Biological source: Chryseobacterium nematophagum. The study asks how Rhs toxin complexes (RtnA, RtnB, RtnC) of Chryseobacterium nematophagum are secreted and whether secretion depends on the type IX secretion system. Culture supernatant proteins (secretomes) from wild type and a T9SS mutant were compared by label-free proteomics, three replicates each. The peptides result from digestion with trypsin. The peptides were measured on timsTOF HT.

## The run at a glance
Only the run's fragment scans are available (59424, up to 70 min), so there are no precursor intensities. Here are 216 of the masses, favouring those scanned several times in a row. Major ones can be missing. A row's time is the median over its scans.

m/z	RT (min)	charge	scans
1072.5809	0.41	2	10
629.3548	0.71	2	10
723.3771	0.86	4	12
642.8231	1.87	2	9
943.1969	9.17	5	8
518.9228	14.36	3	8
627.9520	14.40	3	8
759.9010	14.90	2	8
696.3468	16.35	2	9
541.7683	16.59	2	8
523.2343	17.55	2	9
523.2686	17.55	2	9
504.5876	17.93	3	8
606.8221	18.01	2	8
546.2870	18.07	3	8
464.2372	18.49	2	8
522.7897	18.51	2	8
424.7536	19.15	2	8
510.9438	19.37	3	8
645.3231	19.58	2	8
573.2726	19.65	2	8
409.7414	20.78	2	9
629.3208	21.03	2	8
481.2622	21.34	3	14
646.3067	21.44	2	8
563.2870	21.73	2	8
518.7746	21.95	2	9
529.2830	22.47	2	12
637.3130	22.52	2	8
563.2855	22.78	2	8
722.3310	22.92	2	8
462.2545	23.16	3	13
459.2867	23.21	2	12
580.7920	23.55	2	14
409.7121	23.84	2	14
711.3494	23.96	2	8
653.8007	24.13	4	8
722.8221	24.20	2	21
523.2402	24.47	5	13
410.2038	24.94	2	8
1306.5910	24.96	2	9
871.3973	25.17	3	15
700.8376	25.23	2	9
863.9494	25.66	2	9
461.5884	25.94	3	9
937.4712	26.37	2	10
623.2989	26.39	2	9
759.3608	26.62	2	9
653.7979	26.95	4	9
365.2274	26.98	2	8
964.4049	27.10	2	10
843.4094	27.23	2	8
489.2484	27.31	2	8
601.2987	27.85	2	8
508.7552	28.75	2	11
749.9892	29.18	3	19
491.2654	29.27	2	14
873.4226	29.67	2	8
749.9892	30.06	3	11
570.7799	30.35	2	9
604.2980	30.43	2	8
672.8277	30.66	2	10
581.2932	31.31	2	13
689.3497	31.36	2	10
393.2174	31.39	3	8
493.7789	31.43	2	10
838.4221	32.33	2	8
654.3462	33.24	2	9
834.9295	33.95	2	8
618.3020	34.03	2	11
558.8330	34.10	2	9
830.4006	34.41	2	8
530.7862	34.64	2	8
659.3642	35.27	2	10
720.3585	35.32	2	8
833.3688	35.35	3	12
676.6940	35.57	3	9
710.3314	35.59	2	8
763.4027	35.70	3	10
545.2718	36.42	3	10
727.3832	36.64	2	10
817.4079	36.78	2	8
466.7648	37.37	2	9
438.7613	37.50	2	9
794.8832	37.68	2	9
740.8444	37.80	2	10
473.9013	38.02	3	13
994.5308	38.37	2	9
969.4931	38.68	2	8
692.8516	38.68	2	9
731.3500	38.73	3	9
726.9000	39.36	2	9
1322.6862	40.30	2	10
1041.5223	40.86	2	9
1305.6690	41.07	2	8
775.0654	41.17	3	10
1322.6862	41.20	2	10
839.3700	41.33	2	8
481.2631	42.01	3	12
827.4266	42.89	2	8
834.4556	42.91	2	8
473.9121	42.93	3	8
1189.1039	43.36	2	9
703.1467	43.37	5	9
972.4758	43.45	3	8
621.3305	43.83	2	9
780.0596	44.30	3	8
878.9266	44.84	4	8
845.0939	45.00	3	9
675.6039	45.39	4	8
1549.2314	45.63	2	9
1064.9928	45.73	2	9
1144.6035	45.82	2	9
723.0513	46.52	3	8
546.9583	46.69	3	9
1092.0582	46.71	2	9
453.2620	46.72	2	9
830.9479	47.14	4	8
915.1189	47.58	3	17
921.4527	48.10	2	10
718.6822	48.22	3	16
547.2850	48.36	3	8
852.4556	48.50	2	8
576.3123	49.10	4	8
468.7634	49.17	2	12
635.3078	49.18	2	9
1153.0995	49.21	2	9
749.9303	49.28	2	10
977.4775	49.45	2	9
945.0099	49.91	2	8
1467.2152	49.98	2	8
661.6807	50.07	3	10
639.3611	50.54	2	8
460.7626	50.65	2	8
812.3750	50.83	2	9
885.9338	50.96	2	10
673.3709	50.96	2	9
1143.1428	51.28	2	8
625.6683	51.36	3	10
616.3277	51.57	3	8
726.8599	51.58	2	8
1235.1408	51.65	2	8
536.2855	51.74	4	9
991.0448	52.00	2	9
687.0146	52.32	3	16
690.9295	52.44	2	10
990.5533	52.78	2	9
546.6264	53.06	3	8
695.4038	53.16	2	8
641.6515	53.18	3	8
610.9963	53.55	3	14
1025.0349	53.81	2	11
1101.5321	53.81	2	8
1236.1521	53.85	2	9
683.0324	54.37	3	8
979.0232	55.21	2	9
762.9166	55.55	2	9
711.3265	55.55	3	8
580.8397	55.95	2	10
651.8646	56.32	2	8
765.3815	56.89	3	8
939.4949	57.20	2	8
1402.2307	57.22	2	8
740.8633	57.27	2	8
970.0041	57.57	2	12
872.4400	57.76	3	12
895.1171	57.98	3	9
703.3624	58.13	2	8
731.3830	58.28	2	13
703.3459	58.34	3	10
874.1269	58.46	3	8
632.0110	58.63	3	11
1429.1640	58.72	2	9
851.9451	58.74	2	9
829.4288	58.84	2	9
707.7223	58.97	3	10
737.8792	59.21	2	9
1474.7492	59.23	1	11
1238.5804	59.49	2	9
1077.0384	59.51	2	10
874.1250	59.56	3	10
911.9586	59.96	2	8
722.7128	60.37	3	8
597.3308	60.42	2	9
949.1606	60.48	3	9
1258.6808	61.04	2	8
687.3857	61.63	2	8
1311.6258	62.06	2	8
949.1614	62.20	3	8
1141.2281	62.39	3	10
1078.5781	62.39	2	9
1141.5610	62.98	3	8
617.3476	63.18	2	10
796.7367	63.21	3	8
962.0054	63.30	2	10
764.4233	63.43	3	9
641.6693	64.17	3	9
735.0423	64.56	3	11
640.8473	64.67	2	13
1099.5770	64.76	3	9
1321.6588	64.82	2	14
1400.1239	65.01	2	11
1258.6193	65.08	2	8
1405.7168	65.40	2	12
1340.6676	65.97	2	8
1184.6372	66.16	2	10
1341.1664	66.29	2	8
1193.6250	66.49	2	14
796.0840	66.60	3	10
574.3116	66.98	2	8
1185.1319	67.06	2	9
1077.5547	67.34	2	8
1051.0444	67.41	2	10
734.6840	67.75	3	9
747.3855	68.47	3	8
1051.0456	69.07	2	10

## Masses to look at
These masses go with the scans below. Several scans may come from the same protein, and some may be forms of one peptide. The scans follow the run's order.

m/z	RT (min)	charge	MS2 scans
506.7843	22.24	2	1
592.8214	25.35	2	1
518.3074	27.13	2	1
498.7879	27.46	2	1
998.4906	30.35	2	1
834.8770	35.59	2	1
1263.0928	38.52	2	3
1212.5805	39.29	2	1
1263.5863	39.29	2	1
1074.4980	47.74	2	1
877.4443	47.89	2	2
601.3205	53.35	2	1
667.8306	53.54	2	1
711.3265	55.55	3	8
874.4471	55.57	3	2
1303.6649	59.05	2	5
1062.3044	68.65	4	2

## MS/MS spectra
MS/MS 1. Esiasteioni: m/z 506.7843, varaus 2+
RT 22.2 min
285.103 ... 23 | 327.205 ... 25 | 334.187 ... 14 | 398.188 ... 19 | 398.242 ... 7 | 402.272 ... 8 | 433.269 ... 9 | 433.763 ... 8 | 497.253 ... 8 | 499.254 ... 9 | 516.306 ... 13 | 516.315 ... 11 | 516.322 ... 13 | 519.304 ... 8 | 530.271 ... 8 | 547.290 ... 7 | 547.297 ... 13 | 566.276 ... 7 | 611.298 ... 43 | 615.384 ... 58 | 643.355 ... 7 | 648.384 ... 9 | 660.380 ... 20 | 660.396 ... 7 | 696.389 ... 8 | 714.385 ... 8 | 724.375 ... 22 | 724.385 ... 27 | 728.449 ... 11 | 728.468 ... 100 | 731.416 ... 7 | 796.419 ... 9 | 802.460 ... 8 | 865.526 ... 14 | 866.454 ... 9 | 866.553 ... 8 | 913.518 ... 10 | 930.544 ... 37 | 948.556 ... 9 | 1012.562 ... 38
Assigned peaks: 402.272 y4, 516.315 y5, 615.384 y6, 728.468 y7, 865.526 y8, 433.269 y8^2, 285.103 b2, 398.188 b3, 497.253 b4, 611.298 b5, 724.385 b6, 866.454 b8, 334.187 b3-CH4SO, 547.297 b5-CH4SO, 660.380 b6-CH4SO, 731.416 b7-CH4SO, 802.460 b8-CH4SO, 696.389 a6, 1012.562 precursor, 327.205 internal IVN, 398.242 internal VNLA
Possible peptides:
* M(ox)HIVNLAAK - 99%
From: Peptidase T (pepT, A0A3M7LH45)

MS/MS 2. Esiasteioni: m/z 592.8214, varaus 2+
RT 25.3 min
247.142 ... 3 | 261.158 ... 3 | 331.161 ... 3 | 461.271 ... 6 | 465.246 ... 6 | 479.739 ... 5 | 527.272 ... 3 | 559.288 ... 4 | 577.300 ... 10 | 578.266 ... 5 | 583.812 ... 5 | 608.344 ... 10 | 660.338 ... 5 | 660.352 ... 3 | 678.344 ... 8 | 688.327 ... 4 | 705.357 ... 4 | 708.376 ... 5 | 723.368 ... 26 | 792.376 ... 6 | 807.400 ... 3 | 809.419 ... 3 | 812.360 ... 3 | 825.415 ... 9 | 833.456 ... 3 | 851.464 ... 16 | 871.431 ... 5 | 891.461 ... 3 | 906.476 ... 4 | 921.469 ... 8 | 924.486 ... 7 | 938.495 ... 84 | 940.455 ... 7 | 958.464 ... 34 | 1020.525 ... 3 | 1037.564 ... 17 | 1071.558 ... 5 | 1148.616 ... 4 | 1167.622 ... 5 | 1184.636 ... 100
Assigned peaks: 261.158 y2, 461.271 y4, 608.344 y5, 723.368 y6, 851.464 y7, 938.495 y8, 1037.564 y9, 247.142 b2, 577.300 b5, 825.415 b7, 924.486 b8, 705.357 y6-H2O, 833.456 y7-H2O, 921.469 y8-NH3, 559.288 b5-H2O, 807.400 b7-H2O, 906.476 b8-H2O, 1020.525 b9-H2O, 583.812 precursor-H2O^2, 1184.636 precursor, 331.161 internal SKD
Possible peptides:
* FVSKDFTVNK - 99%
From: DUF4251 domain-containing protein (D1632_01165, A0A3M7LGF9)

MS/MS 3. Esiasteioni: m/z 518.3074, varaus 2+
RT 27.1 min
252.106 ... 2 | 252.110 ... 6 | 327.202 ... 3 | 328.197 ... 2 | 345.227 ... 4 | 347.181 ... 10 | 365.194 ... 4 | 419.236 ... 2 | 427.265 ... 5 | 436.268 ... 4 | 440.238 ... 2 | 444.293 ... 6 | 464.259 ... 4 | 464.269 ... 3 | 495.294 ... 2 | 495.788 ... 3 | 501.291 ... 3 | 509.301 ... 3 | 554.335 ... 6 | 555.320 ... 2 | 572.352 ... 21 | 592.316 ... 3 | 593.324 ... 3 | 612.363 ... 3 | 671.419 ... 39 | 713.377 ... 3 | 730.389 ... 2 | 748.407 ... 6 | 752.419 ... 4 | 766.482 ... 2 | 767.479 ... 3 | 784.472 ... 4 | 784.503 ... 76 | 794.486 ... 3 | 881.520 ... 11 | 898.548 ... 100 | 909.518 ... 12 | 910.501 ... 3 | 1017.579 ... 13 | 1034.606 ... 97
Assigned peaks: 345.227 y3, 444.293 y4, 572.352 y5, 671.419 y6, 784.503 y7, 898.548 y8, 252.110 b2, 365.194 b3, 464.259 b4, 592.316 b5, 748.407 b7, 328.197 y3-NH3, 427.265 y4-NH3, 555.320 y5-NH3, 767.479 y7-NH3, 881.520 y8-NH3, 347.181 b3-H2O, 436.268 a4, 509.301 precursor-H2O^2, 327.202 internal NLV
Possible peptides:
* HNLVQVGIR - 99%
From: Agmatinase (speB, A0A3M7LBE3)

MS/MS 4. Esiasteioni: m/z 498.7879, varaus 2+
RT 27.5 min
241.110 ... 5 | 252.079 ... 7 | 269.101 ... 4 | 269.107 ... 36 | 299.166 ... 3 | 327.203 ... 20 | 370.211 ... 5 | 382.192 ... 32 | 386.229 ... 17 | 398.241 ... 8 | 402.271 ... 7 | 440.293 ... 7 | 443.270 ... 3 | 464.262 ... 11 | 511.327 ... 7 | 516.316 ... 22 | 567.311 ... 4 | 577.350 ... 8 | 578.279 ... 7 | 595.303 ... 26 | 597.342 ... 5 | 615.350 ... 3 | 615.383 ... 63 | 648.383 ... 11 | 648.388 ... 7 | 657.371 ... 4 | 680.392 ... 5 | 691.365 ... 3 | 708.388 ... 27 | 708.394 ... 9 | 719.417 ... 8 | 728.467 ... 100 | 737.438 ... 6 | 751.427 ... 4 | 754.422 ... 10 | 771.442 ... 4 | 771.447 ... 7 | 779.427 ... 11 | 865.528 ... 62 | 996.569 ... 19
Compared with scan 1, the neutral mass is about 15.99 Da lighter. The peaks in common include scan 1's y4, y5, y6, y7 and y8. Shifted by that mass: scan 1's b2 to 269.107, b3 to 382.192, b5 to 595.303, b6 to 708.388.
Assigned peaks: 402.271 y4, 516.316 y5, 615.383 y6, 728.467 y7, 865.528 y8, 269.107 b2, 382.192 b3, 595.303 b5, 708.388 b6, 779.427 b7, 578.279 b5-NH3, 691.365 b6-NH3, 241.110 a2, 567.311 a5, 680.392 a6, 751.427 a7, 996.569 precursor, 327.203 internal IVN, 370.211 internal NLAA, 398.241 internal VNLA, 464.262 internal HIVN
Possible peptides:
* MHIVNLAAK - 99%
From: Peptidase T (pepT, A0A3M7LH45)

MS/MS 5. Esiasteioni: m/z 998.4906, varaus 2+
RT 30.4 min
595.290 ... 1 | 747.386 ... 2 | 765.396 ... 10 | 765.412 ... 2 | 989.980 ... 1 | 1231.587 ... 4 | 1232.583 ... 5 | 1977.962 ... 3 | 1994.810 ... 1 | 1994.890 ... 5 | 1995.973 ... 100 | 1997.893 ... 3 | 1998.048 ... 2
Assigned peaks: 1231.587 y11, 595.290 b5, 765.396 b7, 747.386 b7-H2O, 989.980 precursor-NH3^2, 1995.973 precursor, 1232.583 y11 13C
Possible peptides:
* MKTYAGIPEENATLENSK - 60%
* other - 40%
From: Agmatinase (speB, A0A3M7LBE3), if the peptide is right

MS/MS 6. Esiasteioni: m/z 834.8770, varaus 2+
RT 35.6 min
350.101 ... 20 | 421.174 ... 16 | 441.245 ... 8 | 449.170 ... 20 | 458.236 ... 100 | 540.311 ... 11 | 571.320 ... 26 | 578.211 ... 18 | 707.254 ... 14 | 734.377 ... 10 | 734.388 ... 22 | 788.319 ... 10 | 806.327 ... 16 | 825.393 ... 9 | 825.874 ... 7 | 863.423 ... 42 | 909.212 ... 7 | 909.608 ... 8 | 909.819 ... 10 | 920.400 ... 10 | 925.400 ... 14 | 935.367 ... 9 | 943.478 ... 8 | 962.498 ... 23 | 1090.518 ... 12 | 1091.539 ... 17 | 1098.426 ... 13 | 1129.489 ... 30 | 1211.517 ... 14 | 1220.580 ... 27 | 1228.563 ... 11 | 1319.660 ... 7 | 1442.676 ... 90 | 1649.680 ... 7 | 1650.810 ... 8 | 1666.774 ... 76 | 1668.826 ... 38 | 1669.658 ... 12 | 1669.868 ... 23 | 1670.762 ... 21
Assigned peaks: 458.236 y4, 571.320 y5, 734.388 y6, 863.423 y7, 962.498 y8, 1091.539 y9, 1220.580 y10, 1319.660 y11, 350.101 b3, 449.170 b4, 578.211 b5, 707.254 b6, 806.327 b7, 935.367 b8, 1098.426 b9, 1211.517 b10, 788.319 b7-H2O, 421.174 a4, 825.874 precursor-H2O^2
Possible peptides:
* SM(ox)DVEEVEYLPEGR - 99%
From: Agmatinase (speB, A0A3M7LBE3)

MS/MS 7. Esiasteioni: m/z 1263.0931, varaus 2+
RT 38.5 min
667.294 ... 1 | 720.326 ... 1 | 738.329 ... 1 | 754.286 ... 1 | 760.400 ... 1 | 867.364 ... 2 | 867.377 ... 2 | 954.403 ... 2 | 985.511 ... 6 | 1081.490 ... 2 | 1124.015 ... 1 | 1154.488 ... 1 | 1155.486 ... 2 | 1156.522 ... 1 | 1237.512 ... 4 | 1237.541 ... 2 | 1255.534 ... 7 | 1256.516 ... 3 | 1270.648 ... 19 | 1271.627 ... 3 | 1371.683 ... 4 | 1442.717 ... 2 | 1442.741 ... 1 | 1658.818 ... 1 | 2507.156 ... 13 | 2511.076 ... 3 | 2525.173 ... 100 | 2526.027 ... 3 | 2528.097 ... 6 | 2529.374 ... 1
Assigned peaks: 760.400 y6, 985.511 y8, 1270.648 y11, 1371.683 y12, 1442.717 y13, 1658.818 y15, 1081.490 y20^2, 667.294 b6, 738.329 b7, 867.377 b8, 954.403 b9, 1154.488 b11, 1255.534 b12, 720.326 b7-H2O, 1237.512 b12-H2O, 2525.173 precursor, 1155.486 b11 13C
Possible peptides:
* IYSTSDAESEATPSTPQQWDIAK - 90%
From: Peptidase T (pepT, A0A3M7LH45)

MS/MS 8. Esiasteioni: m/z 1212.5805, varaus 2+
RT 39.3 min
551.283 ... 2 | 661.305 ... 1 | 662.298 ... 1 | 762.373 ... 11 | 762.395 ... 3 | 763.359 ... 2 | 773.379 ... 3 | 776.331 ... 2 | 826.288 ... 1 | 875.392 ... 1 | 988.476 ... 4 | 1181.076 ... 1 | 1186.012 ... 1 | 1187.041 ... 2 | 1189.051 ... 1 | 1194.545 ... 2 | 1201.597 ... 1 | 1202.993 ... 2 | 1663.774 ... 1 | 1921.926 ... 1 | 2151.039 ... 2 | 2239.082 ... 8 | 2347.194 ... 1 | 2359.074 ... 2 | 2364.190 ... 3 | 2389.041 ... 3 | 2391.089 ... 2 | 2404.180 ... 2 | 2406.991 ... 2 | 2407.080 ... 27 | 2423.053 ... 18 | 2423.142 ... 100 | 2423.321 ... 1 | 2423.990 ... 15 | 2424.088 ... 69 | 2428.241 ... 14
Assigned peaks: 551.283 y5, 762.373 y7, 2239.082 y20, 661.305 b6, 776.331 b7, 875.392 b8, 988.476 b9, 1201.597 b11
Possible peptides:
* ANPTNYDVINVM(ox)NSIPNSTSTR - 90%
From: DUF4251 domain-containing protein (D1632_01165, A0A3M7LGF9)

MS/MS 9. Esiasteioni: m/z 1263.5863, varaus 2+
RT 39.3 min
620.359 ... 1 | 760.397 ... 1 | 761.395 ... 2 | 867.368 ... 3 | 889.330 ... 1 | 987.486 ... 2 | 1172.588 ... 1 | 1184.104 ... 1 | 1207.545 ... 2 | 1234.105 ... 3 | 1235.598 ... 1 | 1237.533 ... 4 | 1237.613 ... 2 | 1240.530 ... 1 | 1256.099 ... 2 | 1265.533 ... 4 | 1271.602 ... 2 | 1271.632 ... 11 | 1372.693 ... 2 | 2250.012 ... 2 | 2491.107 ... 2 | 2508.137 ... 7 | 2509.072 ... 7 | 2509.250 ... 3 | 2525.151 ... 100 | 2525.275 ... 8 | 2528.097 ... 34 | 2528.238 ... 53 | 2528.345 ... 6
Assigned peaks: 760.397 y6, 1271.632 y11, 1372.693 y12, 2250.012 y21, 867.368 b8, 1237.533 b12-H2O
Possible peptides:
* IYSTSDAESEATPSTPQ(deam)QWDIAK - 35%
* IYSTSDAESEATPSTPQQ(deam)WDIAK - 20%
* other - 45%
From: Peptidase T (pepT, A0A3M7LH45), if the peptide is right

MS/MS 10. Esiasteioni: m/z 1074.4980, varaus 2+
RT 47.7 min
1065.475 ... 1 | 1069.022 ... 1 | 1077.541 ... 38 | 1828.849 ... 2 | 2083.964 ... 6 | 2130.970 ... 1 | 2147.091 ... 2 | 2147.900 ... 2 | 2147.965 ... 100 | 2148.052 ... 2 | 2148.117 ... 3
Assigned peaks: 1828.849 y16, 1065.475 precursor-H2O^2, 2147.965 precursor
Possible peptides:
* GFDGFYHLM(ox)DLTSDVSEAK - 60%
* other - 40%
From: Peptidase T (pepT, A0A3M7LH45), if the peptide is right

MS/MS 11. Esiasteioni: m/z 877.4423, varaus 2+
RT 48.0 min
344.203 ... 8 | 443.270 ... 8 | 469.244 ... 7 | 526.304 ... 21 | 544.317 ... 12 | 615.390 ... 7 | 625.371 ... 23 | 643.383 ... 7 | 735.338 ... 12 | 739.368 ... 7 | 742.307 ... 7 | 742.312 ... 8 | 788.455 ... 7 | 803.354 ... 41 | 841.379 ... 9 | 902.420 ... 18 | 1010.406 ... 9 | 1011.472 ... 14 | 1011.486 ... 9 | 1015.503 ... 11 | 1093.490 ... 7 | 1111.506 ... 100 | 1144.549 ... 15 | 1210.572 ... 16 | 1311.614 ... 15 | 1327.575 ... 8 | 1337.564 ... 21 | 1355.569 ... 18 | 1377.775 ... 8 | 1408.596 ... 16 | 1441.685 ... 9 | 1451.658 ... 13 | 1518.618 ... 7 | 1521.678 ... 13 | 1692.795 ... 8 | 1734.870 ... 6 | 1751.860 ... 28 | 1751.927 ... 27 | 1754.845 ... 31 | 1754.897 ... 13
Assigned peaks: 1111.506 y10, 1210.572 y11, 1311.614 y12, 344.203 b3, 443.270 b4, 544.317 b5, 643.383 b6, 1093.490 y10-H2O, 526.304 b5-H2O, 625.371 b6-H2O, 615.390 a6
Possible peptides:
* VMLVTVPYDGTSTWGK - 90%
From: Agmatinase (speB, A0A3M7LBE3)

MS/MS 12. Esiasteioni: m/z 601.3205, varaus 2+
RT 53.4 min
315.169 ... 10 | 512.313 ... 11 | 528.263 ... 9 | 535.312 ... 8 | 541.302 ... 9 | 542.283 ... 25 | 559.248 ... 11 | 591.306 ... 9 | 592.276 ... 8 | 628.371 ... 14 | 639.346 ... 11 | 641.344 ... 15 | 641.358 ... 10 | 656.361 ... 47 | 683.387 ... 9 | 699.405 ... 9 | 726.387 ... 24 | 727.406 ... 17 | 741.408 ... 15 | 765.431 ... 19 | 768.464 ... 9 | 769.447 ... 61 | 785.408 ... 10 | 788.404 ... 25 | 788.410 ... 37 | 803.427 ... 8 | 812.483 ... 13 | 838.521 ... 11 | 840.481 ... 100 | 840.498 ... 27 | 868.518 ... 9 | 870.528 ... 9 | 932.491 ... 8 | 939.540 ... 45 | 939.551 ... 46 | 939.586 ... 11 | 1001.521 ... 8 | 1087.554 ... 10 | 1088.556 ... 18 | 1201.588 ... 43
Assigned peaks: none made
Possible peptides: not identified

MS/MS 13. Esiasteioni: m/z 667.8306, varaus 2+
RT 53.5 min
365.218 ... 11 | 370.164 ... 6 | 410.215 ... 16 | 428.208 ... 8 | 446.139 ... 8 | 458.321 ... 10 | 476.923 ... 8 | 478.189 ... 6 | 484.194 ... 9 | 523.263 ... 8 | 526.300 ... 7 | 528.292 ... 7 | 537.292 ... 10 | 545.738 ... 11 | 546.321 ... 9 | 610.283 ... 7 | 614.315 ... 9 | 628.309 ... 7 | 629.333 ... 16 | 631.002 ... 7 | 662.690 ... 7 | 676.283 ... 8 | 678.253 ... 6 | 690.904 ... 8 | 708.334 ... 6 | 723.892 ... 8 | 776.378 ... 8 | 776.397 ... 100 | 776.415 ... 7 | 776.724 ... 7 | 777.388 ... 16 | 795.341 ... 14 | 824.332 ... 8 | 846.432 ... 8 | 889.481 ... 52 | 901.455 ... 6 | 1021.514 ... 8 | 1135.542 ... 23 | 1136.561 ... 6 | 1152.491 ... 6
Assigned peaks: 365.218 y3, 528.292 y4, 629.333 y5, 776.397 y6, 889.481 y7, 1135.542 y9
Possible peptides:
* AGADMIFTYFAK - 99%
From: Delta-aminolevulinic acid dehydratase (D1632_06790, A0A3M7LBC5)

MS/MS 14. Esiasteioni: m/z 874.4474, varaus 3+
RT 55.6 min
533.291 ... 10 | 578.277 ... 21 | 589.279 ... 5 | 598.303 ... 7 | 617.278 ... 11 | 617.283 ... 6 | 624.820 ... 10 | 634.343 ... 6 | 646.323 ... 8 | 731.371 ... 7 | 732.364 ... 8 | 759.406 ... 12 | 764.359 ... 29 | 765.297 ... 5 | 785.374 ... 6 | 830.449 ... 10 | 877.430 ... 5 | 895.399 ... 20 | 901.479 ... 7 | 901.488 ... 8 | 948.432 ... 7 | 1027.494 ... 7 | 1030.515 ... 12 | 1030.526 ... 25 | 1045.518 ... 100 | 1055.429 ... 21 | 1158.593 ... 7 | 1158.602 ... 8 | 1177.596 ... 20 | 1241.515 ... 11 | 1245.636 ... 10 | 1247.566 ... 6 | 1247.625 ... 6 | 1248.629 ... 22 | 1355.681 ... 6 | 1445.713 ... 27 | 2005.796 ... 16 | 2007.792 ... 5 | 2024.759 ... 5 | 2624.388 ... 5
Assigned peaks: 533.291 y5, 634.343 y6, 877.430 y8, 1045.518 y10, 1158.602 y11, 1245.636 y12, 646.323 b6, 759.406 b7, 830.449 b8, 901.479 b9, 1030.526 b10, 1177.596 b11, 1248.629 b12, 1027.494 y10-H2O, 1355.681 y13-H2O, 1445.713 b14-H2O
Possible peptides:
* M(ox)VNATLLAAEFAQSLPANETPSTTK - 99%
From: Peptidase T (pepT, A0A3M7LH45)

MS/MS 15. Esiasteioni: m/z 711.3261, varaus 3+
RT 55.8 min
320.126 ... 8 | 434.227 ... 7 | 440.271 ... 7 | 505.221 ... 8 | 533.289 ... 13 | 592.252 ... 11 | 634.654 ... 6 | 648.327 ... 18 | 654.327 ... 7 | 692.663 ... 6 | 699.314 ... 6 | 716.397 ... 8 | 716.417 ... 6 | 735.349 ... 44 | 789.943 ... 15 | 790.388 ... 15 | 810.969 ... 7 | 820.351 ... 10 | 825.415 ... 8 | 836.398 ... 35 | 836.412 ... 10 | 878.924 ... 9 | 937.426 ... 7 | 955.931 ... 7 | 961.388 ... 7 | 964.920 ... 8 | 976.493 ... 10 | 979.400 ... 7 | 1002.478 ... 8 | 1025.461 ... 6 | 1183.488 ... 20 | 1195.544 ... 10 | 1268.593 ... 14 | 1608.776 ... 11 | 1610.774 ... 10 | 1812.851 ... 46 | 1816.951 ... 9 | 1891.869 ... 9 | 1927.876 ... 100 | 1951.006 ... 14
Assigned peaks: 434.227 y4, 533.289 y5, 648.327 y6, 735.349 y7, 836.398 y8, 1195.544 y11, 1608.776 y14, 1812.851 y16, 1927.876 y17, 320.126 b3, 937.426 b8, 1183.488 b10, 592.252 b10^2, 699.314 b12^2, 955.931 y17-NH3^2, 505.221 internal GFYH
Possible peptides:
* GFDGFYHLMDLTSDVSEAK - 99%
From: Peptidase T (pepT, A0A3M7LH45)

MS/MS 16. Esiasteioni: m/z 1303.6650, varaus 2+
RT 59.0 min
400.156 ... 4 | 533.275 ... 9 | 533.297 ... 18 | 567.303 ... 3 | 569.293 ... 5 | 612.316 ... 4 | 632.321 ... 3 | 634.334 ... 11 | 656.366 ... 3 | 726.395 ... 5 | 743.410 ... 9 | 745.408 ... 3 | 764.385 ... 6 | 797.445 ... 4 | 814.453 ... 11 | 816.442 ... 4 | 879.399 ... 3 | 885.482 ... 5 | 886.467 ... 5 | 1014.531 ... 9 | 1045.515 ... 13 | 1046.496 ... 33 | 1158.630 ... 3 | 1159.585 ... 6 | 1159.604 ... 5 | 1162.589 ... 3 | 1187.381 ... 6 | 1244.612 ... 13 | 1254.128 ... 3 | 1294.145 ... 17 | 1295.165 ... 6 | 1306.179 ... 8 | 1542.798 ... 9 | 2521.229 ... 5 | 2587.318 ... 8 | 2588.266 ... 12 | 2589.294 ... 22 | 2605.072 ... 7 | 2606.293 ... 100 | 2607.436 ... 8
Assigned peaks: 533.297 y5, 634.334 y6, 1046.496 y10, 1159.585 y11, 743.410 b7, 814.453 b8, 885.482 b9, 1014.531 b10, 612.316 b6-H2O, 726.395 b7-NH3, 1542.798 b15-H2O, 1295.165 precursor-NH3^2, 2606.293 precursor
Possible peptides:
* MVNATLLAAEFAQSLPAN(deam)ETPSTTK - 70%
* MVNATLLAAEFAQSLPANETPSTTK as its M+1 isotope - 15%
* other - 15%
From: Peptidase T (pepT, A0A3M7LH45)

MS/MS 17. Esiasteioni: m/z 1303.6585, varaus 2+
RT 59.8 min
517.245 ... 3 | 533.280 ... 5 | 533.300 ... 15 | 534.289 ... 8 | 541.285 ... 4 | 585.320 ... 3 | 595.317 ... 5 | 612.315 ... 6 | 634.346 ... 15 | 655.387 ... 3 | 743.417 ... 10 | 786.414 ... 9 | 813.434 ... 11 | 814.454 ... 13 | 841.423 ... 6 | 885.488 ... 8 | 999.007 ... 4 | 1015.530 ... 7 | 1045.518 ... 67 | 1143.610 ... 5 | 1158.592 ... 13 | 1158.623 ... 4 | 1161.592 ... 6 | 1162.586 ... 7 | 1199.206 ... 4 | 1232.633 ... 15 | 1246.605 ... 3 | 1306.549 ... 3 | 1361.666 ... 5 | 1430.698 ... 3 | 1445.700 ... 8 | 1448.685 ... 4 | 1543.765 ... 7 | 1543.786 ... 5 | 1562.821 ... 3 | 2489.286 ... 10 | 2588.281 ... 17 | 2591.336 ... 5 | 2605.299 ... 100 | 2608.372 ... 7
Against scan 14, the neutral mass is about 15.02 Da lighter. The peaks in common include that scan's y5, y6, y10 and y11.
Assigned peaks: 533.300 y5, 634.346 y6, 1045.518 y10, 1158.592 y11, 1445.700 y14, 517.245 b5, 743.417 b7, 814.454 b8, 885.488 b9, 1161.592 b11, 1232.633 b12, 1361.666 b13, 1448.685 b14, 612.315 b6-H2O, 1430.698 b14-H2O, 1543.786 b15-H2O, 1162.586 b11 13C
Possible peptides:
* MVNATLLAAEFAQ(deam)SLPANETPSTTK - 85%
* other - 15%
From: Peptidase T (pepT, A0A3M7LH45)

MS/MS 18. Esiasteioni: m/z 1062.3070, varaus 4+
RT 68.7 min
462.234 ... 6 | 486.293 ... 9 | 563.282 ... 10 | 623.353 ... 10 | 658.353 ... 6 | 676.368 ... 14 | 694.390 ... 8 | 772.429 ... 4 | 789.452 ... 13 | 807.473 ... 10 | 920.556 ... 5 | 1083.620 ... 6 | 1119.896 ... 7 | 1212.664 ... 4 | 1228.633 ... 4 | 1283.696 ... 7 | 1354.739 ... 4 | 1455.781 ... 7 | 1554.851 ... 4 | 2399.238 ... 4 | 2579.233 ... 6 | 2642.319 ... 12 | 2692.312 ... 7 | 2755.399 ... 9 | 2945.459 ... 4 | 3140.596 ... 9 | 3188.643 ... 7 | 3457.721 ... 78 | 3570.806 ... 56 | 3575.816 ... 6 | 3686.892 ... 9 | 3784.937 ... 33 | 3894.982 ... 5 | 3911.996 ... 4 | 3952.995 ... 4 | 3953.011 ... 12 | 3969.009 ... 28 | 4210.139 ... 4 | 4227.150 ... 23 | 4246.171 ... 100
Assigned peaks: 486.293 y4, 623.353 y5, 694.390 y6, 807.473 y7, 920.556 y8, 1083.620 y9, 1212.664 y10, 1283.696 y11, 1354.739 y12, 1455.781 y13, 1554.851 y14, 2399.238 y22, 2642.319 y25, 2755.399 y26, 3140.596 y30, 3457.721 y33, 3570.806 y34, 1228.633 y35^3, 3784.937 y36, 462.234 b4, 563.282 b5, 676.368 b6, 789.452 b7, 2579.233 b25, 2692.312 b26, 3894.982 y37-H2O, 3952.995 y38-NH3, 658.353 b6-H2O, 772.429 b7-NH3, 2945.459 b29-H2O, 4246.171 precursor
Possible peptides:
* YIGQTLITTDGNTLLGADDKAGC(cam)AEIVTAAEYLIAHPEIK - 99%
From: Peptidase T (pepT, A0A3M7LH45)

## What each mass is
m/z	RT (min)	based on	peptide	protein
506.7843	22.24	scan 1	M(ox)HIVNLAAK	pepT
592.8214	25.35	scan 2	FVSKDFTVNK	DUF4251 domain-containing protein (A0A3M7LGF9)
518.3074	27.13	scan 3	HNLVQVGIR	speB
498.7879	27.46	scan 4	MHIVNLAAK	pepT
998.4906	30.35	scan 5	MKTYAGIPEENATLENSK (uncertain)	speB, if the peptide is right
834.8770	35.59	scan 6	SM(ox)DVEEVEYLPEGR	speB
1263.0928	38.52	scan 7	IYSTSDAESEATPSTPQQWDIAK	pepT
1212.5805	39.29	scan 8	ANPTNYDVINVM(ox)NSIPNSTSTR	DUF4251 domain-containing protein (A0A3M7LGF9)
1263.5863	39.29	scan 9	IYSTSDAESEATPSTPQ(deam)QWDIAK (only a guess)	pepT, if the peptide is right
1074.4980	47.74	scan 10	GFDGFYHLM(ox)DLTSDVSEAK (uncertain)	pepT, if the peptide is right
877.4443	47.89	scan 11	VMLVTVPYDGTSTWGK	speB
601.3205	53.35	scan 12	unknown	-
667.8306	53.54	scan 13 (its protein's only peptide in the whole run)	AGADMIFTYFAK	Delta-aminolevulinic acid dehydratase (A0A3M7LBC5) (rests on one peptide)
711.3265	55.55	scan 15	GFDGFYHLMDLTSDVSEAK	pepT
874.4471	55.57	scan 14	M(ox)VNATLLAAEFAQSLPANETPSTTK	pepT
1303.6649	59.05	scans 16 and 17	MVNATLLAAEFAQ(deam)SLPANETPSTTK	pepT
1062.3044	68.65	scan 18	YIGQTLITTDGNTLLGADDKAGC(cam)AEIVTAAEYLIAHPEIK	pepT

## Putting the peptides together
- Scans 1, 4, 7, 14, 15, 16, 17 and 18: 5 peptides of Peptidase T (pepT, A0A3M7LH45). These scans cover residues 24-46, 135-174, 244-287 and 342-350 of its 415 residues. Scans 9 and 10 may belong here too.
- Scans 2 and 8: 2 peptides of DUF4251 domain-containing protein (D1632_01165, A0A3M7LGF9). These scans cover residues 47-68 and 110-119 of its 179 residues.
- Scans 3, 6 and 11: 3 peptides of Agmatinase (speB, A0A3M7LBE3). These scans cover residues 19-34 and 156-178 of its 284 residues. Scan 5 may belong here too.